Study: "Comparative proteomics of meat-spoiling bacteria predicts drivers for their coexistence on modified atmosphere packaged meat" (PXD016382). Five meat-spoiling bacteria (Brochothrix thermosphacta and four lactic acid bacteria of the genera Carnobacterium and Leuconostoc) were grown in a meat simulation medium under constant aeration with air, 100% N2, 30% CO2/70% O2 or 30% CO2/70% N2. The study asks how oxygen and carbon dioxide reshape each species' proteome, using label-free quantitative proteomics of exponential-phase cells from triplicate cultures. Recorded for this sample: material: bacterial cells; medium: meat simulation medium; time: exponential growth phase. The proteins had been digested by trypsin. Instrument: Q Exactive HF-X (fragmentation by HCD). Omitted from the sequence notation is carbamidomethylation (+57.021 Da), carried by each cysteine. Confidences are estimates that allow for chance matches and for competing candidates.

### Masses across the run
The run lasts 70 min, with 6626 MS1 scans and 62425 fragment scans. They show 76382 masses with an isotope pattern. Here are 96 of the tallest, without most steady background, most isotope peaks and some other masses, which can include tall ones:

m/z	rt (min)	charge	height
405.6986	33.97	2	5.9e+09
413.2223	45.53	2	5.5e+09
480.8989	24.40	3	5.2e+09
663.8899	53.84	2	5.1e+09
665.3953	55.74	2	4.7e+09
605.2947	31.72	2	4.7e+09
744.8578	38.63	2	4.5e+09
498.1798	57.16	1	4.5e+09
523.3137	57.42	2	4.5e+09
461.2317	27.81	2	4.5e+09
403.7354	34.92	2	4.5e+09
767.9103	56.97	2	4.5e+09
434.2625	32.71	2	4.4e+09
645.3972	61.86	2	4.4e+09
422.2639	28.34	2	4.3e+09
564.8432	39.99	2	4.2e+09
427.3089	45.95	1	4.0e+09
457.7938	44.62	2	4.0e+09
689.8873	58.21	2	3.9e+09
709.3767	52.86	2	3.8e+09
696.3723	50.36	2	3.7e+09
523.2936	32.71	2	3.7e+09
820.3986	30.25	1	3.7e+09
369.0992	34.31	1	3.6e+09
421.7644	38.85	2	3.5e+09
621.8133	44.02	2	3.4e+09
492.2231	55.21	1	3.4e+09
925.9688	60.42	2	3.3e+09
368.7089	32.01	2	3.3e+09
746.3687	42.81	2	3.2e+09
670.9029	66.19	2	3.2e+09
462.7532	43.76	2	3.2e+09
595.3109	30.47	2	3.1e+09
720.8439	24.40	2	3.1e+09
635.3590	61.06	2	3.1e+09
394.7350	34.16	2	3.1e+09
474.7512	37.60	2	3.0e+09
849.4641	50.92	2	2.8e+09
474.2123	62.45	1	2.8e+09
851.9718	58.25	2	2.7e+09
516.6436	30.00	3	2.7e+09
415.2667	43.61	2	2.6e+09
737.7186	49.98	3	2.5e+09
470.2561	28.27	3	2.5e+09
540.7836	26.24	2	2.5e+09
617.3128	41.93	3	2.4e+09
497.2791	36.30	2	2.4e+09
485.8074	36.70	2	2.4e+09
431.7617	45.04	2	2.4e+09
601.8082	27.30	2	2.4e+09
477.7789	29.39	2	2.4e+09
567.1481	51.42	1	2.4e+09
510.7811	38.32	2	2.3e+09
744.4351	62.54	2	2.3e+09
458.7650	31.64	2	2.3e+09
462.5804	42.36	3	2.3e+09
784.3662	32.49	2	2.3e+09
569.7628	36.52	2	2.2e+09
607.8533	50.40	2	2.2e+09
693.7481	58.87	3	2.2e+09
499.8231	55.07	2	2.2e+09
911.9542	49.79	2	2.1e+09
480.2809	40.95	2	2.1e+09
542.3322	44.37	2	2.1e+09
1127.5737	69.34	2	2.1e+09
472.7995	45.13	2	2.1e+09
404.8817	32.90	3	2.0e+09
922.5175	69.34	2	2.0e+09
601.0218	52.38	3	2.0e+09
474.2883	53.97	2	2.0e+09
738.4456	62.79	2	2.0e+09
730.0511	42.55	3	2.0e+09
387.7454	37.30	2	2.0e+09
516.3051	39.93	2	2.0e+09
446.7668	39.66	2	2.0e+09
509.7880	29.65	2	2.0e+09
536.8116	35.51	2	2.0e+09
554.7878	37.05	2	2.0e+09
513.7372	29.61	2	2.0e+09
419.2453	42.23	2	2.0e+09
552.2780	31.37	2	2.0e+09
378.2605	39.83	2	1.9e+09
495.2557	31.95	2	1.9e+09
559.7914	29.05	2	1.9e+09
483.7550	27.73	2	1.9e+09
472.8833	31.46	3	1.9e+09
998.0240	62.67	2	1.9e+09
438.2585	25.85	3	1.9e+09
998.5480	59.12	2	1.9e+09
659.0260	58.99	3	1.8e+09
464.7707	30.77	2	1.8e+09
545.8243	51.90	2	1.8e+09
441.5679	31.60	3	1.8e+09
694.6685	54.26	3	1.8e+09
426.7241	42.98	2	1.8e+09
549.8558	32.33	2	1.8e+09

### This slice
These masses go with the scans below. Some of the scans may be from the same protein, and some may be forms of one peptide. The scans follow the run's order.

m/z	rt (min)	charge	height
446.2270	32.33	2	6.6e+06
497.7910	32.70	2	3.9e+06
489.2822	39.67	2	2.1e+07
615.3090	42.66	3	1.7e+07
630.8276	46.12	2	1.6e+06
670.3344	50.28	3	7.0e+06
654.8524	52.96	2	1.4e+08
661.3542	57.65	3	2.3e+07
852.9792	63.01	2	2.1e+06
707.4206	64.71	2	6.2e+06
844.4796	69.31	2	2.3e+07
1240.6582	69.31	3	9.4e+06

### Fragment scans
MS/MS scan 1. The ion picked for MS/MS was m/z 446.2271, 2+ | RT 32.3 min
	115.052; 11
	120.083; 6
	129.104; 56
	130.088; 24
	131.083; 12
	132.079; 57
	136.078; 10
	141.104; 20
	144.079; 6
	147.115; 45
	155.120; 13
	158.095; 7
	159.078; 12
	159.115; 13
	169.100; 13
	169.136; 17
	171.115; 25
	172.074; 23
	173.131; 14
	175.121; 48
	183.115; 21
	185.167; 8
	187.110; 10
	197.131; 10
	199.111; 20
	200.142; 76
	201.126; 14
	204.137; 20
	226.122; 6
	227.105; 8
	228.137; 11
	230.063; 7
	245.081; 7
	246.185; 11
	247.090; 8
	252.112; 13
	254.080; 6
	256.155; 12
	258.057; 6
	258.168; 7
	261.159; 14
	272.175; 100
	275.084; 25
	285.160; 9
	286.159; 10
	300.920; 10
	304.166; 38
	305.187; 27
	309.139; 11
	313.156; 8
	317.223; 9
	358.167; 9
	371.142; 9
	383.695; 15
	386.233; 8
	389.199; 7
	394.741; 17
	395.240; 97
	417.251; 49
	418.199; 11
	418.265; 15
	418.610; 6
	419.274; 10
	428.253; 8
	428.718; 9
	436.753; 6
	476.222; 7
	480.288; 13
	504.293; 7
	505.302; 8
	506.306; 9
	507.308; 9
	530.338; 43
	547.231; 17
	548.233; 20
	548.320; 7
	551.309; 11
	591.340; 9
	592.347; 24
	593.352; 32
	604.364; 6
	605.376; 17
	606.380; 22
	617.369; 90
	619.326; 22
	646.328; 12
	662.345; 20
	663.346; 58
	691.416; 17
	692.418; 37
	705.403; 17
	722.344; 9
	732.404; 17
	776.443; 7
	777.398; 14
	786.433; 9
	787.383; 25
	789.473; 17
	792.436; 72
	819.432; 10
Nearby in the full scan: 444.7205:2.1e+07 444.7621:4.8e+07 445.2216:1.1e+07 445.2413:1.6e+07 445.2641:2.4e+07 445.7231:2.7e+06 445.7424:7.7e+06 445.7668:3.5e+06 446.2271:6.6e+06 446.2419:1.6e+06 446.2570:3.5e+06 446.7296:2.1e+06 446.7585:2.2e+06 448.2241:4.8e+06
Peak assignments: y_1 at 175.12, y_2 at 304.17, y_3 at 417.25, y_4 at 530.34, y_5 at 617.37, y_6 at 777.40, b_2 at 275.08, y_1-NH3 at 158.10, b_2-NH3 at 258.06, a_2 at 247.09
Peptide call: NCSLIER
How sure: 0.99

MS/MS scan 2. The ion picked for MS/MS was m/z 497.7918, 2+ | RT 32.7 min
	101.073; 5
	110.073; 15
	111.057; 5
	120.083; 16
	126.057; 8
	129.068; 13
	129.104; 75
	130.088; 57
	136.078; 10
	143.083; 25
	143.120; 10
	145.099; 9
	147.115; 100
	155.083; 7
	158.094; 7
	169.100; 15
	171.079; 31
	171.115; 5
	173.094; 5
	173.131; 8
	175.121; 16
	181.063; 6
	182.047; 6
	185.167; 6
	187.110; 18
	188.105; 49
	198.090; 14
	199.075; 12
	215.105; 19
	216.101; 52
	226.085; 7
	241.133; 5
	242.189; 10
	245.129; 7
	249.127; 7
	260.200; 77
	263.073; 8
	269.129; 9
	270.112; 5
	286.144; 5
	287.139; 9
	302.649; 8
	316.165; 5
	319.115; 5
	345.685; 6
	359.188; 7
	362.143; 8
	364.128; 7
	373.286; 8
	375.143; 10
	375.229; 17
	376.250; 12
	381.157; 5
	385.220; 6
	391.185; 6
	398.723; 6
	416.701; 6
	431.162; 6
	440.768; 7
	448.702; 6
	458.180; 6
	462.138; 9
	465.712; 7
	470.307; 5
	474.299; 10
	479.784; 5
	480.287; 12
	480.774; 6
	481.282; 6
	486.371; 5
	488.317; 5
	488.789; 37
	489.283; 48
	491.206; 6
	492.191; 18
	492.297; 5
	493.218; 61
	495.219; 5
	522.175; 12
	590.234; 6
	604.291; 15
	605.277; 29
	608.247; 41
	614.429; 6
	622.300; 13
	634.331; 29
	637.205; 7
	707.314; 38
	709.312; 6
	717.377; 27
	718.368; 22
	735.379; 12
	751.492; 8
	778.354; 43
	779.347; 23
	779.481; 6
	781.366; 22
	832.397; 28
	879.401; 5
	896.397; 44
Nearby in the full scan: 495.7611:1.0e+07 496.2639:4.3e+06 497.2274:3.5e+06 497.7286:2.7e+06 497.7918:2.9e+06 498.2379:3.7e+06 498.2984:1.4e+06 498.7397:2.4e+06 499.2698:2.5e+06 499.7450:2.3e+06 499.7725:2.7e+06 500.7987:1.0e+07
Peak assignments: y_1 at 147.12, y_2 at 260.20, y_3 at 373.29, y_4 at 486.37, y_5 at 614.43, y_6 at 751.49, y_6 2+ at 376.25, b_3 at 381.16, b_5 at 622.30, y_1-H2O at 129.10, y_1-NH3 at 130.09, y_2-H2O at 242.19, b_2-H2O at 226.09, b_3-NH3 at 364.13, b_4-H2O at 491.21, b_4-NH3 at 492.19, b_5-H2O at 604.29, b_5-NH3 at 605.28, b_5-H2O 2+ at 302.65, b_6-H2O at 717.38, b_6-NH3 at 718.37, b_6-H2O 2+ at 359.19, a_1 at 101.07, a_2 at 216.10, p-H2O 2+ at 488.79, p-NH3 2+ at 489.28, internal HQLI at 492.30, imm H at 110.07
Peptide call: QDHQLILK
How sure: 0.90
Probable co-eluting peptide: VDM[Oxidation]CVDLK (2+, m/z 498.24): b_2 at 215.11, b_3 at 362.14, y_3 at 375.23, y_4 at 474.30, b_4 at 522.18, y_5 at 634.33, y_6 at 781.37, y_7 at 896.40

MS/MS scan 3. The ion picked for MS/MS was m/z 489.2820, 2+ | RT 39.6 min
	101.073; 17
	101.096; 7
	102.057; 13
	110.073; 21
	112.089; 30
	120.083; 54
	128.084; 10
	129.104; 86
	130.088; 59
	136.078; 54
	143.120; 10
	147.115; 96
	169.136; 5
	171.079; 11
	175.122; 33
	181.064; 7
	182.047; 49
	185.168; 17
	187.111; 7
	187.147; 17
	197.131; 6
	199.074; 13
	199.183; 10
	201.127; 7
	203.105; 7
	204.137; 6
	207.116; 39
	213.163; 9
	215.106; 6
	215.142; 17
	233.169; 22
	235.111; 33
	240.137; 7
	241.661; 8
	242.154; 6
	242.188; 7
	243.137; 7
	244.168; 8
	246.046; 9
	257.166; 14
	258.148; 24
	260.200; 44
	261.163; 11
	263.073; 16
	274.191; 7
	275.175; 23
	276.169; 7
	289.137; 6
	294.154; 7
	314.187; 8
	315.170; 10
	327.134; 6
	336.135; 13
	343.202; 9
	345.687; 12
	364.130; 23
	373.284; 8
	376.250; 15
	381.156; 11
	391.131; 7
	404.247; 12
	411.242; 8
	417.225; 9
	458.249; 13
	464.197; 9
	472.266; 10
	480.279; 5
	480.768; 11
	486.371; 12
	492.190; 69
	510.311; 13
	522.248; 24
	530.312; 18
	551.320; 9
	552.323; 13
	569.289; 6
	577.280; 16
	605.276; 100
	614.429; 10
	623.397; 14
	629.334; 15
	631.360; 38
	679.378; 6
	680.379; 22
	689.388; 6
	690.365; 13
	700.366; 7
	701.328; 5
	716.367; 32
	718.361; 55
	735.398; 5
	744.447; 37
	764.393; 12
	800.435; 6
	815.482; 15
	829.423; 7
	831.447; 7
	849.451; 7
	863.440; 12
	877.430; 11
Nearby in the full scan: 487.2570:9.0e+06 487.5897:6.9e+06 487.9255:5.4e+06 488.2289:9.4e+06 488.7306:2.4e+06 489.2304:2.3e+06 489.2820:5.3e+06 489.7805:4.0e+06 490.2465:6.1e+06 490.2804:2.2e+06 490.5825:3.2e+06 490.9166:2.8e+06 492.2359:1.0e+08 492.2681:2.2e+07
Relative to scan 2, the neutral mass is about 17.02 Da lighter. Recurring here: that scan's y_1, y_2, y_3, y_4, y_5 and y_6 2+. Shifted by that mass: scan 2's b_3 to 364.13, b_5 to 605.28.
Peak assignments: y_1 at 147.12, y_2 at 260.20, y_3 at 373.28, y_4 at 486.37, y_5 at 614.43, y_6 2+ at 376.25, b_3 at 364.13, b_4 at 492.19, b_5 at 605.28, b_6 at 718.36, b_7 at 831.45, y_1-H2O at 129.10, y_1-NH3 at 130.09, y_2-H2O at 242.19, b_6-NH3 at 701.33, a_2 at 199.07, a_3 at 336.14, a_4 at 464.20, a_5 at 577.28, a_6 at 690.37, p-H2O 2+ at 480.28, p-NH3 2+ at 480.77, internal DHQ at 381.16, imm Q at 101.07, imm H at 110.07
Peptide call: [Gln->pyro-Glu]-QDHQLILK
How sure: 0.99

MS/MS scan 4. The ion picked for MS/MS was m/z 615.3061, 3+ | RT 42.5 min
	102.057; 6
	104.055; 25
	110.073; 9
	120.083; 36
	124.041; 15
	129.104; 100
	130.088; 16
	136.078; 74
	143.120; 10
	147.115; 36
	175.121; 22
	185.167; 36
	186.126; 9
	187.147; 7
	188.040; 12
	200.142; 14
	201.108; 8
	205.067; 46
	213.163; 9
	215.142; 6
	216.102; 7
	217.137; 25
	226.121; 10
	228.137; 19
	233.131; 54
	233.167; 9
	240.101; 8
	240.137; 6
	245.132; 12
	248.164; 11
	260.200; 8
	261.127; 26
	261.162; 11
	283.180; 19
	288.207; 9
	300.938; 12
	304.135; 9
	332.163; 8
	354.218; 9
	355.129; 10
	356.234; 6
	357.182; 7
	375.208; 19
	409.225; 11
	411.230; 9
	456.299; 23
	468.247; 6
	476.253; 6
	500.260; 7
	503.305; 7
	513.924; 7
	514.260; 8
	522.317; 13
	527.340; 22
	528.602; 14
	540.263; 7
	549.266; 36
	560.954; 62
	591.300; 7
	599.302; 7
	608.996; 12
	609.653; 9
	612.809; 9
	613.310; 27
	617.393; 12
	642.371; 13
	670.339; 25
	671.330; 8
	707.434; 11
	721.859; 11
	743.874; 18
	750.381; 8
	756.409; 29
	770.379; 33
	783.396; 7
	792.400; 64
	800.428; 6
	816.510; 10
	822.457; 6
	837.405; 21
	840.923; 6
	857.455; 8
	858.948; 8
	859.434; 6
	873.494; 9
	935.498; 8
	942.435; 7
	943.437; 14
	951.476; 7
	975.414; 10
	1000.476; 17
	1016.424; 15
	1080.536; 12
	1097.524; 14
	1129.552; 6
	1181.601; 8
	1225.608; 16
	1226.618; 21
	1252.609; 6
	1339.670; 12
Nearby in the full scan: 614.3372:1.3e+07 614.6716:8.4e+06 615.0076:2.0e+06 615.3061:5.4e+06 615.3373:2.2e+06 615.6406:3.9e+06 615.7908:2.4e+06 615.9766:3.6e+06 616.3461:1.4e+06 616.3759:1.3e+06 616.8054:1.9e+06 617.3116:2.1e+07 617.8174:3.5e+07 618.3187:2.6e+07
Peak assignments: y_1 at 175.12, y_3 at 409.23, y_4 at 522.32, y_6 at 707.43, y_6 2+ at 354.22, y_7 at 822.46, y_8 2+ at 476.25, y_9 at 1080.54, y_10 at 1181.60, y_10 2+ at 591.30, y_11 at 1252.61, y_12 at 1339.67, y_12 2+ at 670.34, y_13 2+ at 743.87, y_14 2+ at 792.40, y_14 3+ at 528.60, y_15 2+ at 840.92, y_15 3+ at 560.95, b_2 at 261.13, y_14-H2O 2+ at 783.40, a_2 at 233.13, internal PFS at 332.16, internal PPFSA at 500.26, imm E at 102.06, imm F at 120.08, imm Y at 136.08
Peptide call: YPPFSATEEDGKIYAR
How sure: 0.99
Probable co-eluting peptide: KNIFIPGKGDVMEYTK (3+, m/z 614.00): y_1 at 147.12, y_2 at 248.16, b_3 at 356.23, y_3 at 411.23, b_4 at 503.31, y_8 at 942.44

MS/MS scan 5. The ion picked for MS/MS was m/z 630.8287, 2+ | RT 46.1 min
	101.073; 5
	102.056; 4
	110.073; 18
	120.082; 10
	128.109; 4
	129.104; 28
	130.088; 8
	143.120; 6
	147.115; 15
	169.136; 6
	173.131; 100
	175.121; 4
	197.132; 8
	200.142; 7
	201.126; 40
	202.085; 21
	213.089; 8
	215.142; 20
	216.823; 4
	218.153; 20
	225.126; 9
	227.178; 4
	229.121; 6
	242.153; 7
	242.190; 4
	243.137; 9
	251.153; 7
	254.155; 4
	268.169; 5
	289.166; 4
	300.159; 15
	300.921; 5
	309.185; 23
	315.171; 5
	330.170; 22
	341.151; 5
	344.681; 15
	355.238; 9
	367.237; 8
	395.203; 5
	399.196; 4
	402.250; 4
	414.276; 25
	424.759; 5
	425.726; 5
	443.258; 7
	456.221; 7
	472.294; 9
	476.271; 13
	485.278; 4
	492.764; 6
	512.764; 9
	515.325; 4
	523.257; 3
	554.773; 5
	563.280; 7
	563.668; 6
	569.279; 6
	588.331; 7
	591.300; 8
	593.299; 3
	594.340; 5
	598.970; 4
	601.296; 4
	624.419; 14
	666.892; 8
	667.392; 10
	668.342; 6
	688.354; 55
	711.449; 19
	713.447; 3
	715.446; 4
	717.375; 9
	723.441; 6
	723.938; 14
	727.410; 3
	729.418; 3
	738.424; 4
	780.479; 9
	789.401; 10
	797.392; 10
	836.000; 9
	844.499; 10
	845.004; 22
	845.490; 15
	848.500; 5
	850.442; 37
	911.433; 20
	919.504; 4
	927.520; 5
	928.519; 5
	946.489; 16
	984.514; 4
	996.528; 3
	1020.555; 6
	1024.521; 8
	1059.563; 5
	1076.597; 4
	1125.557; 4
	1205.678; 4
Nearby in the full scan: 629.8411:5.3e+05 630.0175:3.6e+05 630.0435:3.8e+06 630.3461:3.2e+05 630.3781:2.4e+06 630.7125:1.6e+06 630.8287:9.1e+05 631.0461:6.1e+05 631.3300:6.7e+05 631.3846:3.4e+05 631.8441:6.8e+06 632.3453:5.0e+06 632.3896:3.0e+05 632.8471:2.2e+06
Peak assignments: y_1 at 175.12, y_2 at 289.17, y_3 at 402.25, y_4 at 588.33, y_5 at 717.38, y_7 at 946.49, y_8 at 1059.56, b_2 at 202.09, b_3 at 315.17, b_4-NH3 at 399.20, imm Q at 101.07, imm E at 102.06
Peptide call: SNLTQEWLNR
How sure: 0.90
Probable co-eluting peptide: TVEILKQDLHSPLPVAK (3+, m/z 630.04): y_1 at 147.12, b_2 at 201.13, y_2 at 218.15, b_3 at 330.17, y_4 at 414.28, b_4 at 443.26, y_6 at 624.42, y_7 at 711.45, b_8 at 927.52

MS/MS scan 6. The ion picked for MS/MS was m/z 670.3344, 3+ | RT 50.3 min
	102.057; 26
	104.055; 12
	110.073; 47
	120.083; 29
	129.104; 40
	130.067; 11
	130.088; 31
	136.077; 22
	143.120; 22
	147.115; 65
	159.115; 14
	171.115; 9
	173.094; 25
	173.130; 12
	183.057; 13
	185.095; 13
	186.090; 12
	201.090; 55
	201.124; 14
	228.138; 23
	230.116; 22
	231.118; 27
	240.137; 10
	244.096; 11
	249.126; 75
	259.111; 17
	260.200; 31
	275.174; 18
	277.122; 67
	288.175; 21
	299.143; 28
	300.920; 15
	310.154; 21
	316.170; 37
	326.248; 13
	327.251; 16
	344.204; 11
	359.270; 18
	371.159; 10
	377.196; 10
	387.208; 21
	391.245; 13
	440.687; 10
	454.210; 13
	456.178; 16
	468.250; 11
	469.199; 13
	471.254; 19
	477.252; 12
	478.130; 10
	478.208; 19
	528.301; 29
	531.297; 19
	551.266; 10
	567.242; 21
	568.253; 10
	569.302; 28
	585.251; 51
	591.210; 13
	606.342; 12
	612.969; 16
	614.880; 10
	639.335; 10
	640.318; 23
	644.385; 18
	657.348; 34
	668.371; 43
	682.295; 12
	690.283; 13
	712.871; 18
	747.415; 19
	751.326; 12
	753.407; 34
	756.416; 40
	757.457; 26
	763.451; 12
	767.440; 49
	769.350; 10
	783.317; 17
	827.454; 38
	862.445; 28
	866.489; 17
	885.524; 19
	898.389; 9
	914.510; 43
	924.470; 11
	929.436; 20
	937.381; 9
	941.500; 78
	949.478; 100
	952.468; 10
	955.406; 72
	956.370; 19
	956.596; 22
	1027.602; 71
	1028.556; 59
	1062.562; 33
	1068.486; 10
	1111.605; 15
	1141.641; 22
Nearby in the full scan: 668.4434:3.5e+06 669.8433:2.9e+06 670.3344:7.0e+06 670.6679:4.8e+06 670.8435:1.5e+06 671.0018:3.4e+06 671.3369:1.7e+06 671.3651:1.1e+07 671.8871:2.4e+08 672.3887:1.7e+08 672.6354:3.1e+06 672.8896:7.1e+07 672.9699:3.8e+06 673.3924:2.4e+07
Peak assignments: y_1 at 147.12, y_2 at 260.20, y_3 at 391.25, y_4 at 528.30, y_5 at 657.35, y_6 at 756.42, y_7 at 827.45, y_8 at 941.50, y_8 2+ at 471.25, y_10 at 1111.61, y_13 2+ at 712.87, y_17 3+ at 612.97, b_2 at 173.09, b_3 at 310.15, b_5 at 454.21, b_6 at 585.25, b_9 at 898.39, b_10 at 955.41, b_10 2+ at 478.21, b_11 at 1068.49, y_1-H2O at 129.10, y_1-NH3 at 130.09, y_5-H2O at 639.34, y_5-NH3 at 640.32, y_8-NH3 at 924.47, b_6-H2O at 567.24, b_8-H2O at 751.33, b_9-H2O 2+ at 440.69, b_10-H2O 2+ at 469.20, internal PSEG at 371.16, imm E at 102.06, imm M at 104.06, imm H at 110.07
Peptide call: TAHGSMPSEGINAVEHMLK
How sure: 0.99

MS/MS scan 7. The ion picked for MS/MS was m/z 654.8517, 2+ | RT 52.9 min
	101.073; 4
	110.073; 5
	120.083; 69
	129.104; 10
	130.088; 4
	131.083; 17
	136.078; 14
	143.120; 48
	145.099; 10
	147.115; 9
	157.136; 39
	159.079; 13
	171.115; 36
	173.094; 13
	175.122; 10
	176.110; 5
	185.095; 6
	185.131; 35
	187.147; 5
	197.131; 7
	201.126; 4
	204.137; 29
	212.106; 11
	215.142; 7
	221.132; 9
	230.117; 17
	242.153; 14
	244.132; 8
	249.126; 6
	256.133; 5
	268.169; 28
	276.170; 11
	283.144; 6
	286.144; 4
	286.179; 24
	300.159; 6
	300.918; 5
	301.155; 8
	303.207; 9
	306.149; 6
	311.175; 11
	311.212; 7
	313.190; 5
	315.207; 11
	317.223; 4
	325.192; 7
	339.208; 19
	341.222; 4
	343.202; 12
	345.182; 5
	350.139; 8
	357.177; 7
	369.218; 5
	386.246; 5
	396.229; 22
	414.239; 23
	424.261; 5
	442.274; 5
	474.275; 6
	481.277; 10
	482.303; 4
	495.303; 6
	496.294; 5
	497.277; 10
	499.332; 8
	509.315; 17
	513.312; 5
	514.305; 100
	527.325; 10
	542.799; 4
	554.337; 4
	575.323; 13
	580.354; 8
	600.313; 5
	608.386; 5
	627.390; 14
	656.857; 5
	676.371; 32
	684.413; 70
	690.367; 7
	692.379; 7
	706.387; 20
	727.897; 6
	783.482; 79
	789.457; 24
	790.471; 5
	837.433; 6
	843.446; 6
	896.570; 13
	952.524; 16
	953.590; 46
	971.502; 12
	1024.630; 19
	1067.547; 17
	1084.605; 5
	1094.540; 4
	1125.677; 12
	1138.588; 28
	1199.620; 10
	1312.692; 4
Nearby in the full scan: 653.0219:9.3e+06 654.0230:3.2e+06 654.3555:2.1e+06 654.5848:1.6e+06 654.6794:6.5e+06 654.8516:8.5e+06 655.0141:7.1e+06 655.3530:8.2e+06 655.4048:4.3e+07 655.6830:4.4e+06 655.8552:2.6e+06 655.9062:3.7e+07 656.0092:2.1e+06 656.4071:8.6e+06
Peak assignments: y_1 at 175.12, y_4 at 474.28, y_5 at 575.32, y_6 at 676.37, y_7 at 789.46, y_8 at 952.52, y_9 at 1067.55, y_10 at 1138.59, b_2 at 171.12, b_3 at 242.15, b_4 at 357.18, a_2 at 143.12, imm Y at 136.08
Peptide call: AVADYLTTALN[Deamidated]R
How sure: 0.95

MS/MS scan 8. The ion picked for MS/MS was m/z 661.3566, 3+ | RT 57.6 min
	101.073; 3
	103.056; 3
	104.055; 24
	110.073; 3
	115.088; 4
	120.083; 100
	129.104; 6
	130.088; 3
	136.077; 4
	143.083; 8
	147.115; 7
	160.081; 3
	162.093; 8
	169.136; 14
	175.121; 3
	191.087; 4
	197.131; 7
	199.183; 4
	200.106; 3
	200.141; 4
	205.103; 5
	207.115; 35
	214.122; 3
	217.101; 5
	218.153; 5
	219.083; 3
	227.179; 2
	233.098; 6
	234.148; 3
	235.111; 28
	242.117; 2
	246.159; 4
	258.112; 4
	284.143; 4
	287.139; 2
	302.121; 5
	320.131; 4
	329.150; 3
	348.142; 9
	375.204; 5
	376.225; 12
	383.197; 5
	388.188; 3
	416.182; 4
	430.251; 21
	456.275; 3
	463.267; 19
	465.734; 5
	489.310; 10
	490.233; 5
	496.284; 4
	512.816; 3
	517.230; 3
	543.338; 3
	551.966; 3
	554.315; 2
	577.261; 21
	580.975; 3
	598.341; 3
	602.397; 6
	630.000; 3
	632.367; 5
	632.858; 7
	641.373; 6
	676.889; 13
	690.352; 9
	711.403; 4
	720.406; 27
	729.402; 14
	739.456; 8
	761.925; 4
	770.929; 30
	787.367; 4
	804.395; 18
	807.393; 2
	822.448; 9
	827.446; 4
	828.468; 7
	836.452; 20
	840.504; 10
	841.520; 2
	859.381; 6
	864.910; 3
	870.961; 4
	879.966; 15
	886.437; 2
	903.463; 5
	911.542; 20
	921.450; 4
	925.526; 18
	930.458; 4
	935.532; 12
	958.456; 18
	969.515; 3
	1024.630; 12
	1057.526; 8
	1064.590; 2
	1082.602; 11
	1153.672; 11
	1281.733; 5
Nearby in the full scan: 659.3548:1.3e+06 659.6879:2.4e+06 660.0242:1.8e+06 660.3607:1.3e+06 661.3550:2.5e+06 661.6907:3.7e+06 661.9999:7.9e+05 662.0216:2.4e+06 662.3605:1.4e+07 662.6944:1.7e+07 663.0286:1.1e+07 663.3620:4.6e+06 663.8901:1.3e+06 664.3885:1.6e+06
Peak assignments: y_1 at 147.12, y_3 at 430.25, y_4 at 543.34, y_6 at 729.40, y_7 at 828.47, y_8 at 925.53, y_8 2+ at 463.27, b_8 at 859.38, b_9 at 958.46, b_10 at 1057.53, y_1-H2O at 129.10, y_1-NH3 at 130.09, y_3-NH3 2+ at 207.12, a_9 at 930.46, internal PVGE at 383.20, internal PVGEI at 496.28, imm M at 104.06, imm H at 110.07, imm F at 120.08
Peptide call: LGFTGHMDVVPVGEIPWK
How sure: 0.90

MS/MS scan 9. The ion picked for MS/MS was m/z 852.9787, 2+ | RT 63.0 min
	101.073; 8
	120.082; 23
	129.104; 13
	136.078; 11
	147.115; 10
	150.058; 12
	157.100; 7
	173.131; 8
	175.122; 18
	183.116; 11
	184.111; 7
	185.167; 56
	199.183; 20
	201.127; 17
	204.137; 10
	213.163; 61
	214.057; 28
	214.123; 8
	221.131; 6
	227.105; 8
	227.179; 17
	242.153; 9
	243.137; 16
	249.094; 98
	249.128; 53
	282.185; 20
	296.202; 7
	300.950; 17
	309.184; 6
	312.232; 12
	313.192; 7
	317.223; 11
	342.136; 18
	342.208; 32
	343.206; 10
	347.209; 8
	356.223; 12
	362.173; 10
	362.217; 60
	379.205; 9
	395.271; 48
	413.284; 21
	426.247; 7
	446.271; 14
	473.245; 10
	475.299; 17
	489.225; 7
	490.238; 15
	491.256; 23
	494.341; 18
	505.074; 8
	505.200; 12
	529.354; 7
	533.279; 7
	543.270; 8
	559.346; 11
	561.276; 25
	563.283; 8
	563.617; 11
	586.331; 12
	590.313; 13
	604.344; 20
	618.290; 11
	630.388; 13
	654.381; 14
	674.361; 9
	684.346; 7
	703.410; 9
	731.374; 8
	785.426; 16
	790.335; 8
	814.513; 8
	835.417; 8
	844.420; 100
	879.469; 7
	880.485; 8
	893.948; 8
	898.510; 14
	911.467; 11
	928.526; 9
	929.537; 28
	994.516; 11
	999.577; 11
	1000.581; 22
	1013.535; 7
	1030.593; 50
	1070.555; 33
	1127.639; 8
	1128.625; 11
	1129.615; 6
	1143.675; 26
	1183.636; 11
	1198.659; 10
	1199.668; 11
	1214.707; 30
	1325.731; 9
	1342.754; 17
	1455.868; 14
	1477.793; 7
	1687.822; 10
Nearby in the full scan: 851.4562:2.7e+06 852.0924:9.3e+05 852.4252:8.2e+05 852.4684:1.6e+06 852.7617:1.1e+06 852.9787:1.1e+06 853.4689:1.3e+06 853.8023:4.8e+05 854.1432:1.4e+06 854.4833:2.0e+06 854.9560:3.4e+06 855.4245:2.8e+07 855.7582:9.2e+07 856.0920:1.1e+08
Peak assignments: y_1 at 147.12, y_2 at 204.14, y_3 at 317.22, y_4 at 446.27, y_5 at 559.35, y_6 at 630.39, y_8 at 814.51, y_9 at 929.54, y_10 at 1030.59, y_11 at 1143.68, y_12 at 1214.71, y_13 at 1342.75, y_14 at 1455.87, b_2 at 249.09, b_3 at 362.17, b_4 at 490.24, b_5 at 561.28, b_6 at 674.36, y_1-H2O at 129.10, y_13-NH3 at 1325.73, b_5-H2O at 543.27, a_5 at 533.28, internal IQA at 313.19, internal LEL at 356.22, imm Q at 101.07
Peptide call: TM[Oxidation]IQAITDALALELGK at M+1
How sure: 0.99

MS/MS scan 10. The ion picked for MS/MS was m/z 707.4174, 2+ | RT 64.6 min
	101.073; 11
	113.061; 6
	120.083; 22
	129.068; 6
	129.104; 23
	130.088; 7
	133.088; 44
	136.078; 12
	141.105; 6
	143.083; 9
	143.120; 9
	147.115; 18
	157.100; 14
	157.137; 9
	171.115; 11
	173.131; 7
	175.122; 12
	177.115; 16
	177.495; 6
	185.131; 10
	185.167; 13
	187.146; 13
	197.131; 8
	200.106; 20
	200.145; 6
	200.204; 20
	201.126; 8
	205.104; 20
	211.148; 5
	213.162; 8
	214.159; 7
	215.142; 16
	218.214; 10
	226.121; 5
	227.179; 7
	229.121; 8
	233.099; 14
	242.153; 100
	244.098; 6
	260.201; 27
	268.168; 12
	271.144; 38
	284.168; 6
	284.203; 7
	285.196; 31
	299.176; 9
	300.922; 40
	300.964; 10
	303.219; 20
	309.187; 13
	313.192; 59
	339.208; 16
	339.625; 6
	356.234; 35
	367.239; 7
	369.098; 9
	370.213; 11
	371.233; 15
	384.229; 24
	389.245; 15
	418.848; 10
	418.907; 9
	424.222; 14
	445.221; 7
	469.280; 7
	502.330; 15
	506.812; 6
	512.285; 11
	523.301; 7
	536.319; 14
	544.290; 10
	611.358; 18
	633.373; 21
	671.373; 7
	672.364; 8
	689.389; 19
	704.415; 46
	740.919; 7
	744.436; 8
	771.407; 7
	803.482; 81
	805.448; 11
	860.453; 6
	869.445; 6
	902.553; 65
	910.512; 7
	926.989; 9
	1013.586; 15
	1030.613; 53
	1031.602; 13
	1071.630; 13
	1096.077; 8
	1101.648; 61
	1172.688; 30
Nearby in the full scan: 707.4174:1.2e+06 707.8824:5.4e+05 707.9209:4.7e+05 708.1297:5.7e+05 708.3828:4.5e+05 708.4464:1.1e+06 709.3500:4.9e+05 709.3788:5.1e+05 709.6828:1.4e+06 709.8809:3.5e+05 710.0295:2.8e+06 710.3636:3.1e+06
Peak assignments: y_1 at 147.12, y_2 at 260.20, y_3 at 389.25, y_4 at 502.33, y_5 at 633.37, y_6 at 704.42, y_7 at 803.48, y_8 at 902.55, y_9 at 1030.61, y_10 at 1101.65, y_11 at 1172.69, b_2 at 129.07, b_3 at 242.15, b_4 at 313.19, b_5 at 384.23, b_6 at 512.29, b_7 at 611.36, y_1-H2O at 129.10, y_1-NH3 at 130.09, y_3-H2O at 371.23, y_9-NH3 at 1013.59, a_2 at 101.07, a_3 at 214.16, a_4 at 285.20, a_5 at 356.23, internal AA at 143.08, internal GL-CO at 143.12, internal LA-CO at 157.14, internal GL at 171.12, internal LA at 185.13, internal AQ at 200.11, internal AAQ at 271.14, internal AQV at 299.18, internal AAQV at 370.21, internal AMIE at 445.22
Peptide call: AGLAAQVVAMIELK
How sure: 0.99

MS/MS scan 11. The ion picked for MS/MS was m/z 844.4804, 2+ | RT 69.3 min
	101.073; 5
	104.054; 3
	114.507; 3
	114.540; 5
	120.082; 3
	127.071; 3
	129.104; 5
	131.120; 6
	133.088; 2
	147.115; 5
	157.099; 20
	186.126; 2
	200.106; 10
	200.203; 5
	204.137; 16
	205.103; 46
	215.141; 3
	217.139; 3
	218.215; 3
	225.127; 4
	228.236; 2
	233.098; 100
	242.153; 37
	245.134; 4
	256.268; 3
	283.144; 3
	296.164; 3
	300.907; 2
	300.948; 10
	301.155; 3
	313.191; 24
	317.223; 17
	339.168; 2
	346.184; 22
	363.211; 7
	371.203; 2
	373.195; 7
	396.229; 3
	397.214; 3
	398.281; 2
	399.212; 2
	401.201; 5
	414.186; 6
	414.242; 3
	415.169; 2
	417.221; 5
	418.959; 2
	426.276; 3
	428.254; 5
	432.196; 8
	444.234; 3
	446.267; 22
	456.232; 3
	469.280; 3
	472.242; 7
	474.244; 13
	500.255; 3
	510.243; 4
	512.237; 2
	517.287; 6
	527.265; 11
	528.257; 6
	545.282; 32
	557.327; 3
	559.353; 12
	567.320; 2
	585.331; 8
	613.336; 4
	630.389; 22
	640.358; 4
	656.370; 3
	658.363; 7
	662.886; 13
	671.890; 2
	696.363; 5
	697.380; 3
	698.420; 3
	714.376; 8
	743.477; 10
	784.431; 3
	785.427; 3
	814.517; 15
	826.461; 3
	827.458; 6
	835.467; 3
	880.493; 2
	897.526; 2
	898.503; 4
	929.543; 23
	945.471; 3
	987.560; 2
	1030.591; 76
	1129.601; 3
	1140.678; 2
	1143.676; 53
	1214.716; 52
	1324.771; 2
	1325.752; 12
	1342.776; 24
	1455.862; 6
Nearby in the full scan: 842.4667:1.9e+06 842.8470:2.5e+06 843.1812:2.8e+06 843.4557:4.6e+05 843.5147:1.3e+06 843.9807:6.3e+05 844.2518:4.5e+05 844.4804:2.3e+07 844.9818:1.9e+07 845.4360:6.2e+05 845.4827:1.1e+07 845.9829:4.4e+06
Peak assignments: y_1 at 147.12, y_2 at 204.14, y_3 at 317.22, y_4 at 446.27, y_5 at 559.35, y_6 at 630.39, y_7 at 743.48, y_8 at 814.52, y_9 at 929.54, y_10 at 1030.59, y_11 at 1143.68, y_12 at 1214.72, y_13 at 1342.78, y_13 2+ at 671.89, y_14 at 1455.86, b_2 at 233.10, b_3 at 346.18, b_4 at 474.24, b_5 at 545.28, b_6 at 658.36, b_11 at 1129.60, y_1-H2O at 129.10, y_2-H2O at 186.13, y_4-H2O at 428.25, y_13-H2O at 1324.77, y_13-NH3 at 1325.75, y_13-H2O 2+ at 662.89, b_4-H2O at 456.23, b_5-NH3 at 528.26, b_6-H2O at 640.36, a_2 at 205.10, a_5 at 517.29, p-H2O 2+ at 835.47, internal QA at 200.11, internal IT at 215.14, internal MI-CO at 217.14, internal IQ at 242.15, internal MI at 245.13, internal IQA at 313.19, internal MIQ at 373.20, internal QAIT at 414.24, internal IQAI at 426.28, internal MIQA at 444.23, imm Q at 101.07, imm M at 104.05
Peptide call: TMIQAITDALALELGK
How sure: 0.99

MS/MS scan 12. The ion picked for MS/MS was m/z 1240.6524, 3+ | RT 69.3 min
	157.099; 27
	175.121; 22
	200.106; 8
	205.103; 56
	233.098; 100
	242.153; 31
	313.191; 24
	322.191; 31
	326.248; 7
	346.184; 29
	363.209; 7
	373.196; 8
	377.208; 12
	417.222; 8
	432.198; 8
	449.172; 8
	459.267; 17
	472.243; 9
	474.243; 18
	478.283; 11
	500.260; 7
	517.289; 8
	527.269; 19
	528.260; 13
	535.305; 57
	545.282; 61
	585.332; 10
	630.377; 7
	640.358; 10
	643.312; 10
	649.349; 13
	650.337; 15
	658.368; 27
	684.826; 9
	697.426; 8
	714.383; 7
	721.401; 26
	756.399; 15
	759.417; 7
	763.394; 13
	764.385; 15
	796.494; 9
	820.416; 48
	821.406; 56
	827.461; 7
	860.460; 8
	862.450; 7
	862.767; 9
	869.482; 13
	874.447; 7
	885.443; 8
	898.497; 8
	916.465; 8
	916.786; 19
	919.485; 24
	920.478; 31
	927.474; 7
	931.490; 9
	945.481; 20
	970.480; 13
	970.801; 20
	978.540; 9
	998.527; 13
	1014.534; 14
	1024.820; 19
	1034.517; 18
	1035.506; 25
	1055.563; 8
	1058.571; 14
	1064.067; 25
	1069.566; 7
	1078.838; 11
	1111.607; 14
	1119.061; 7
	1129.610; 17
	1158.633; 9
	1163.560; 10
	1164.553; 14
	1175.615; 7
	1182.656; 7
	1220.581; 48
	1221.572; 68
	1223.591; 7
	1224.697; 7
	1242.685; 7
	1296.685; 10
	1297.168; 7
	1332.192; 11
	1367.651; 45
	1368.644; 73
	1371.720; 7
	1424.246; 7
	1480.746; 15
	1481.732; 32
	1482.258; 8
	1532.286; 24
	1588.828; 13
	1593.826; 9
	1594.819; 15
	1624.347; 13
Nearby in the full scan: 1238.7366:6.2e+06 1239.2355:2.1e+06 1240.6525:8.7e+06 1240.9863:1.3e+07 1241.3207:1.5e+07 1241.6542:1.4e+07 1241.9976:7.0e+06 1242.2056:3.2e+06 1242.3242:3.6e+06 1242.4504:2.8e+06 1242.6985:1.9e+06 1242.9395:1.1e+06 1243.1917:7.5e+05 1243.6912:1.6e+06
Against scan 11, this peptide measures about 2031.99 Da heavier. Recurring here: that scan's b_2, b_3, b_4, b_5, b_6 and b_11.
Peak assignments: y_1 at 175.12, y_2 at 322.19, y_4 at 478.28, y_5 at 535.31, y_6 at 649.35, y_7 at 763.39, y_8 at 820.42, y_9 at 919.49, y_10 at 1034.52, y_11 at 1163.56, y_12 at 1220.58, y_13 at 1367.65, y_14 at 1480.75, y_15 at 1593.83, b_2 at 233.10, b_3 at 346.18, b_4 at 474.24, b_5 at 545.28, b_6 at 658.37, b_7 at 759.42, b_8 at 874.45, b_9 at 945.48, b_10 at 1058.57, b_11 at 1129.61, b_12 at 1242.69, b_19 2+ at 1014.53, b_20 2+ at 1064.07, b_5-H2O at 527.27, b_5-NH3 at 528.26, b_6-H2O at 640.36, b_9-H2O at 927.47, b_20-NH3 2+ at 1055.56, b_21-H2O 2+ at 1111.61, a_2 at 205.10, a_5 at 517.29, a_6 at 630.38, internal VG at 157.10, internal QA at 200.11, internal IQ at 242.15, internal IQA at 313.19, internal MIQ at 373.20, internal FGED at 449.17, y_13 isotope at 1368.64, y_15 isotope at 1594.82
Peptide call: TMIQAITDALALELGKDENVLIFGEDVGNNGGVFR
How sure: 0.99
Probable co-eluting peptide: IVLLEEVLNEAVNLANQQITEK (2+, m/z 1240.70): b_3 at 326.25, y_3 at 377.21, b_6 at 697.43, b_7 at 796.49, y_7 at 860.46, y_10 at 1158.63

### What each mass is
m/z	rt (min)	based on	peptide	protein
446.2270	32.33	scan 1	NCSLIER	MarR family transcriptional regulator (A0AAW9JWX5)
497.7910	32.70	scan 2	QDHQLILK	Probable succinyl-diaminopimelate desuccinylase (A0AAW9K3S5)
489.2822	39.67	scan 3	[Gln->pyro-Glu]-QDHQLILK	Probable succinyl-diaminopimelate desuccinylase (A0AAW9K3S5)
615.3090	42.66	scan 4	YPPFSATEEDGKIYAR	Probable succinyl-diaminopimelate desuccinylase (A0AAW9K3S5)
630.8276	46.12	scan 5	SNLTQEWLNR	MarR family transcriptional regulator (A0AAW9JWX5)
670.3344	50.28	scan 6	TAHGSMPSEGINAVEHMLK	Probable succinyl-diaminopimelate desuccinylase (A0AAW9K3S5)
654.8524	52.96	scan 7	AVADYLTTALN[Deamidated]R	Probable succinyl-diaminopimelate desuccinylase (A0AAW9K3S5)
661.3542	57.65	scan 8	LGFTGHMDVVPVGEIPWK	Probable succinyl-diaminopimelate desuccinylase (A0AAW9K3S5)
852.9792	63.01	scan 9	TM[Oxidation]IQAITDALALELGK at M+1	Alpha-ketoacid dehydrogenase subunit beta (A0AAW9KDU2)
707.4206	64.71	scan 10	AGLAAQVVAMIELK	Probable succinyl-diaminopimelate desuccinylase (A0AAW9K3S5)
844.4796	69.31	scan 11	TMIQAITDALALELGK	Alpha-ketoacid dehydrogenase subunit beta (A0AAW9KDU2)
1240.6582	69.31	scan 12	TMIQAITDALALELGKDENVLIFGEDVGNNGGVFR	Alpha-ketoacid dehydrogenase subunit beta (A0AAW9KDU2)

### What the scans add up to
- Scans 1 and 5: 2 peptides of MarR family transcriptional regulator (RAK27_14175, A0AAW9JWX5). These scans cover residues 2-11 and 78-84 of its 122 residues.
- Scans 2, 3, 4, 6, 7, 8 and 10: 6 peptides of Probable succinyl-diaminopimelate desuccinylase (RAK27_11015, A0AAW9K3S5). These scans cover residues 25-36, 68-101, 108-121, 189-207 and 261-268 of its 386 residues.
- Scans 9, 11 and 12: 2 peptides of Alpha-ketoacid dehydrogenase subunit beta (RAK27_16745, A0AAW9KDU2). These scans cover residues 5-39 of its 325 residues.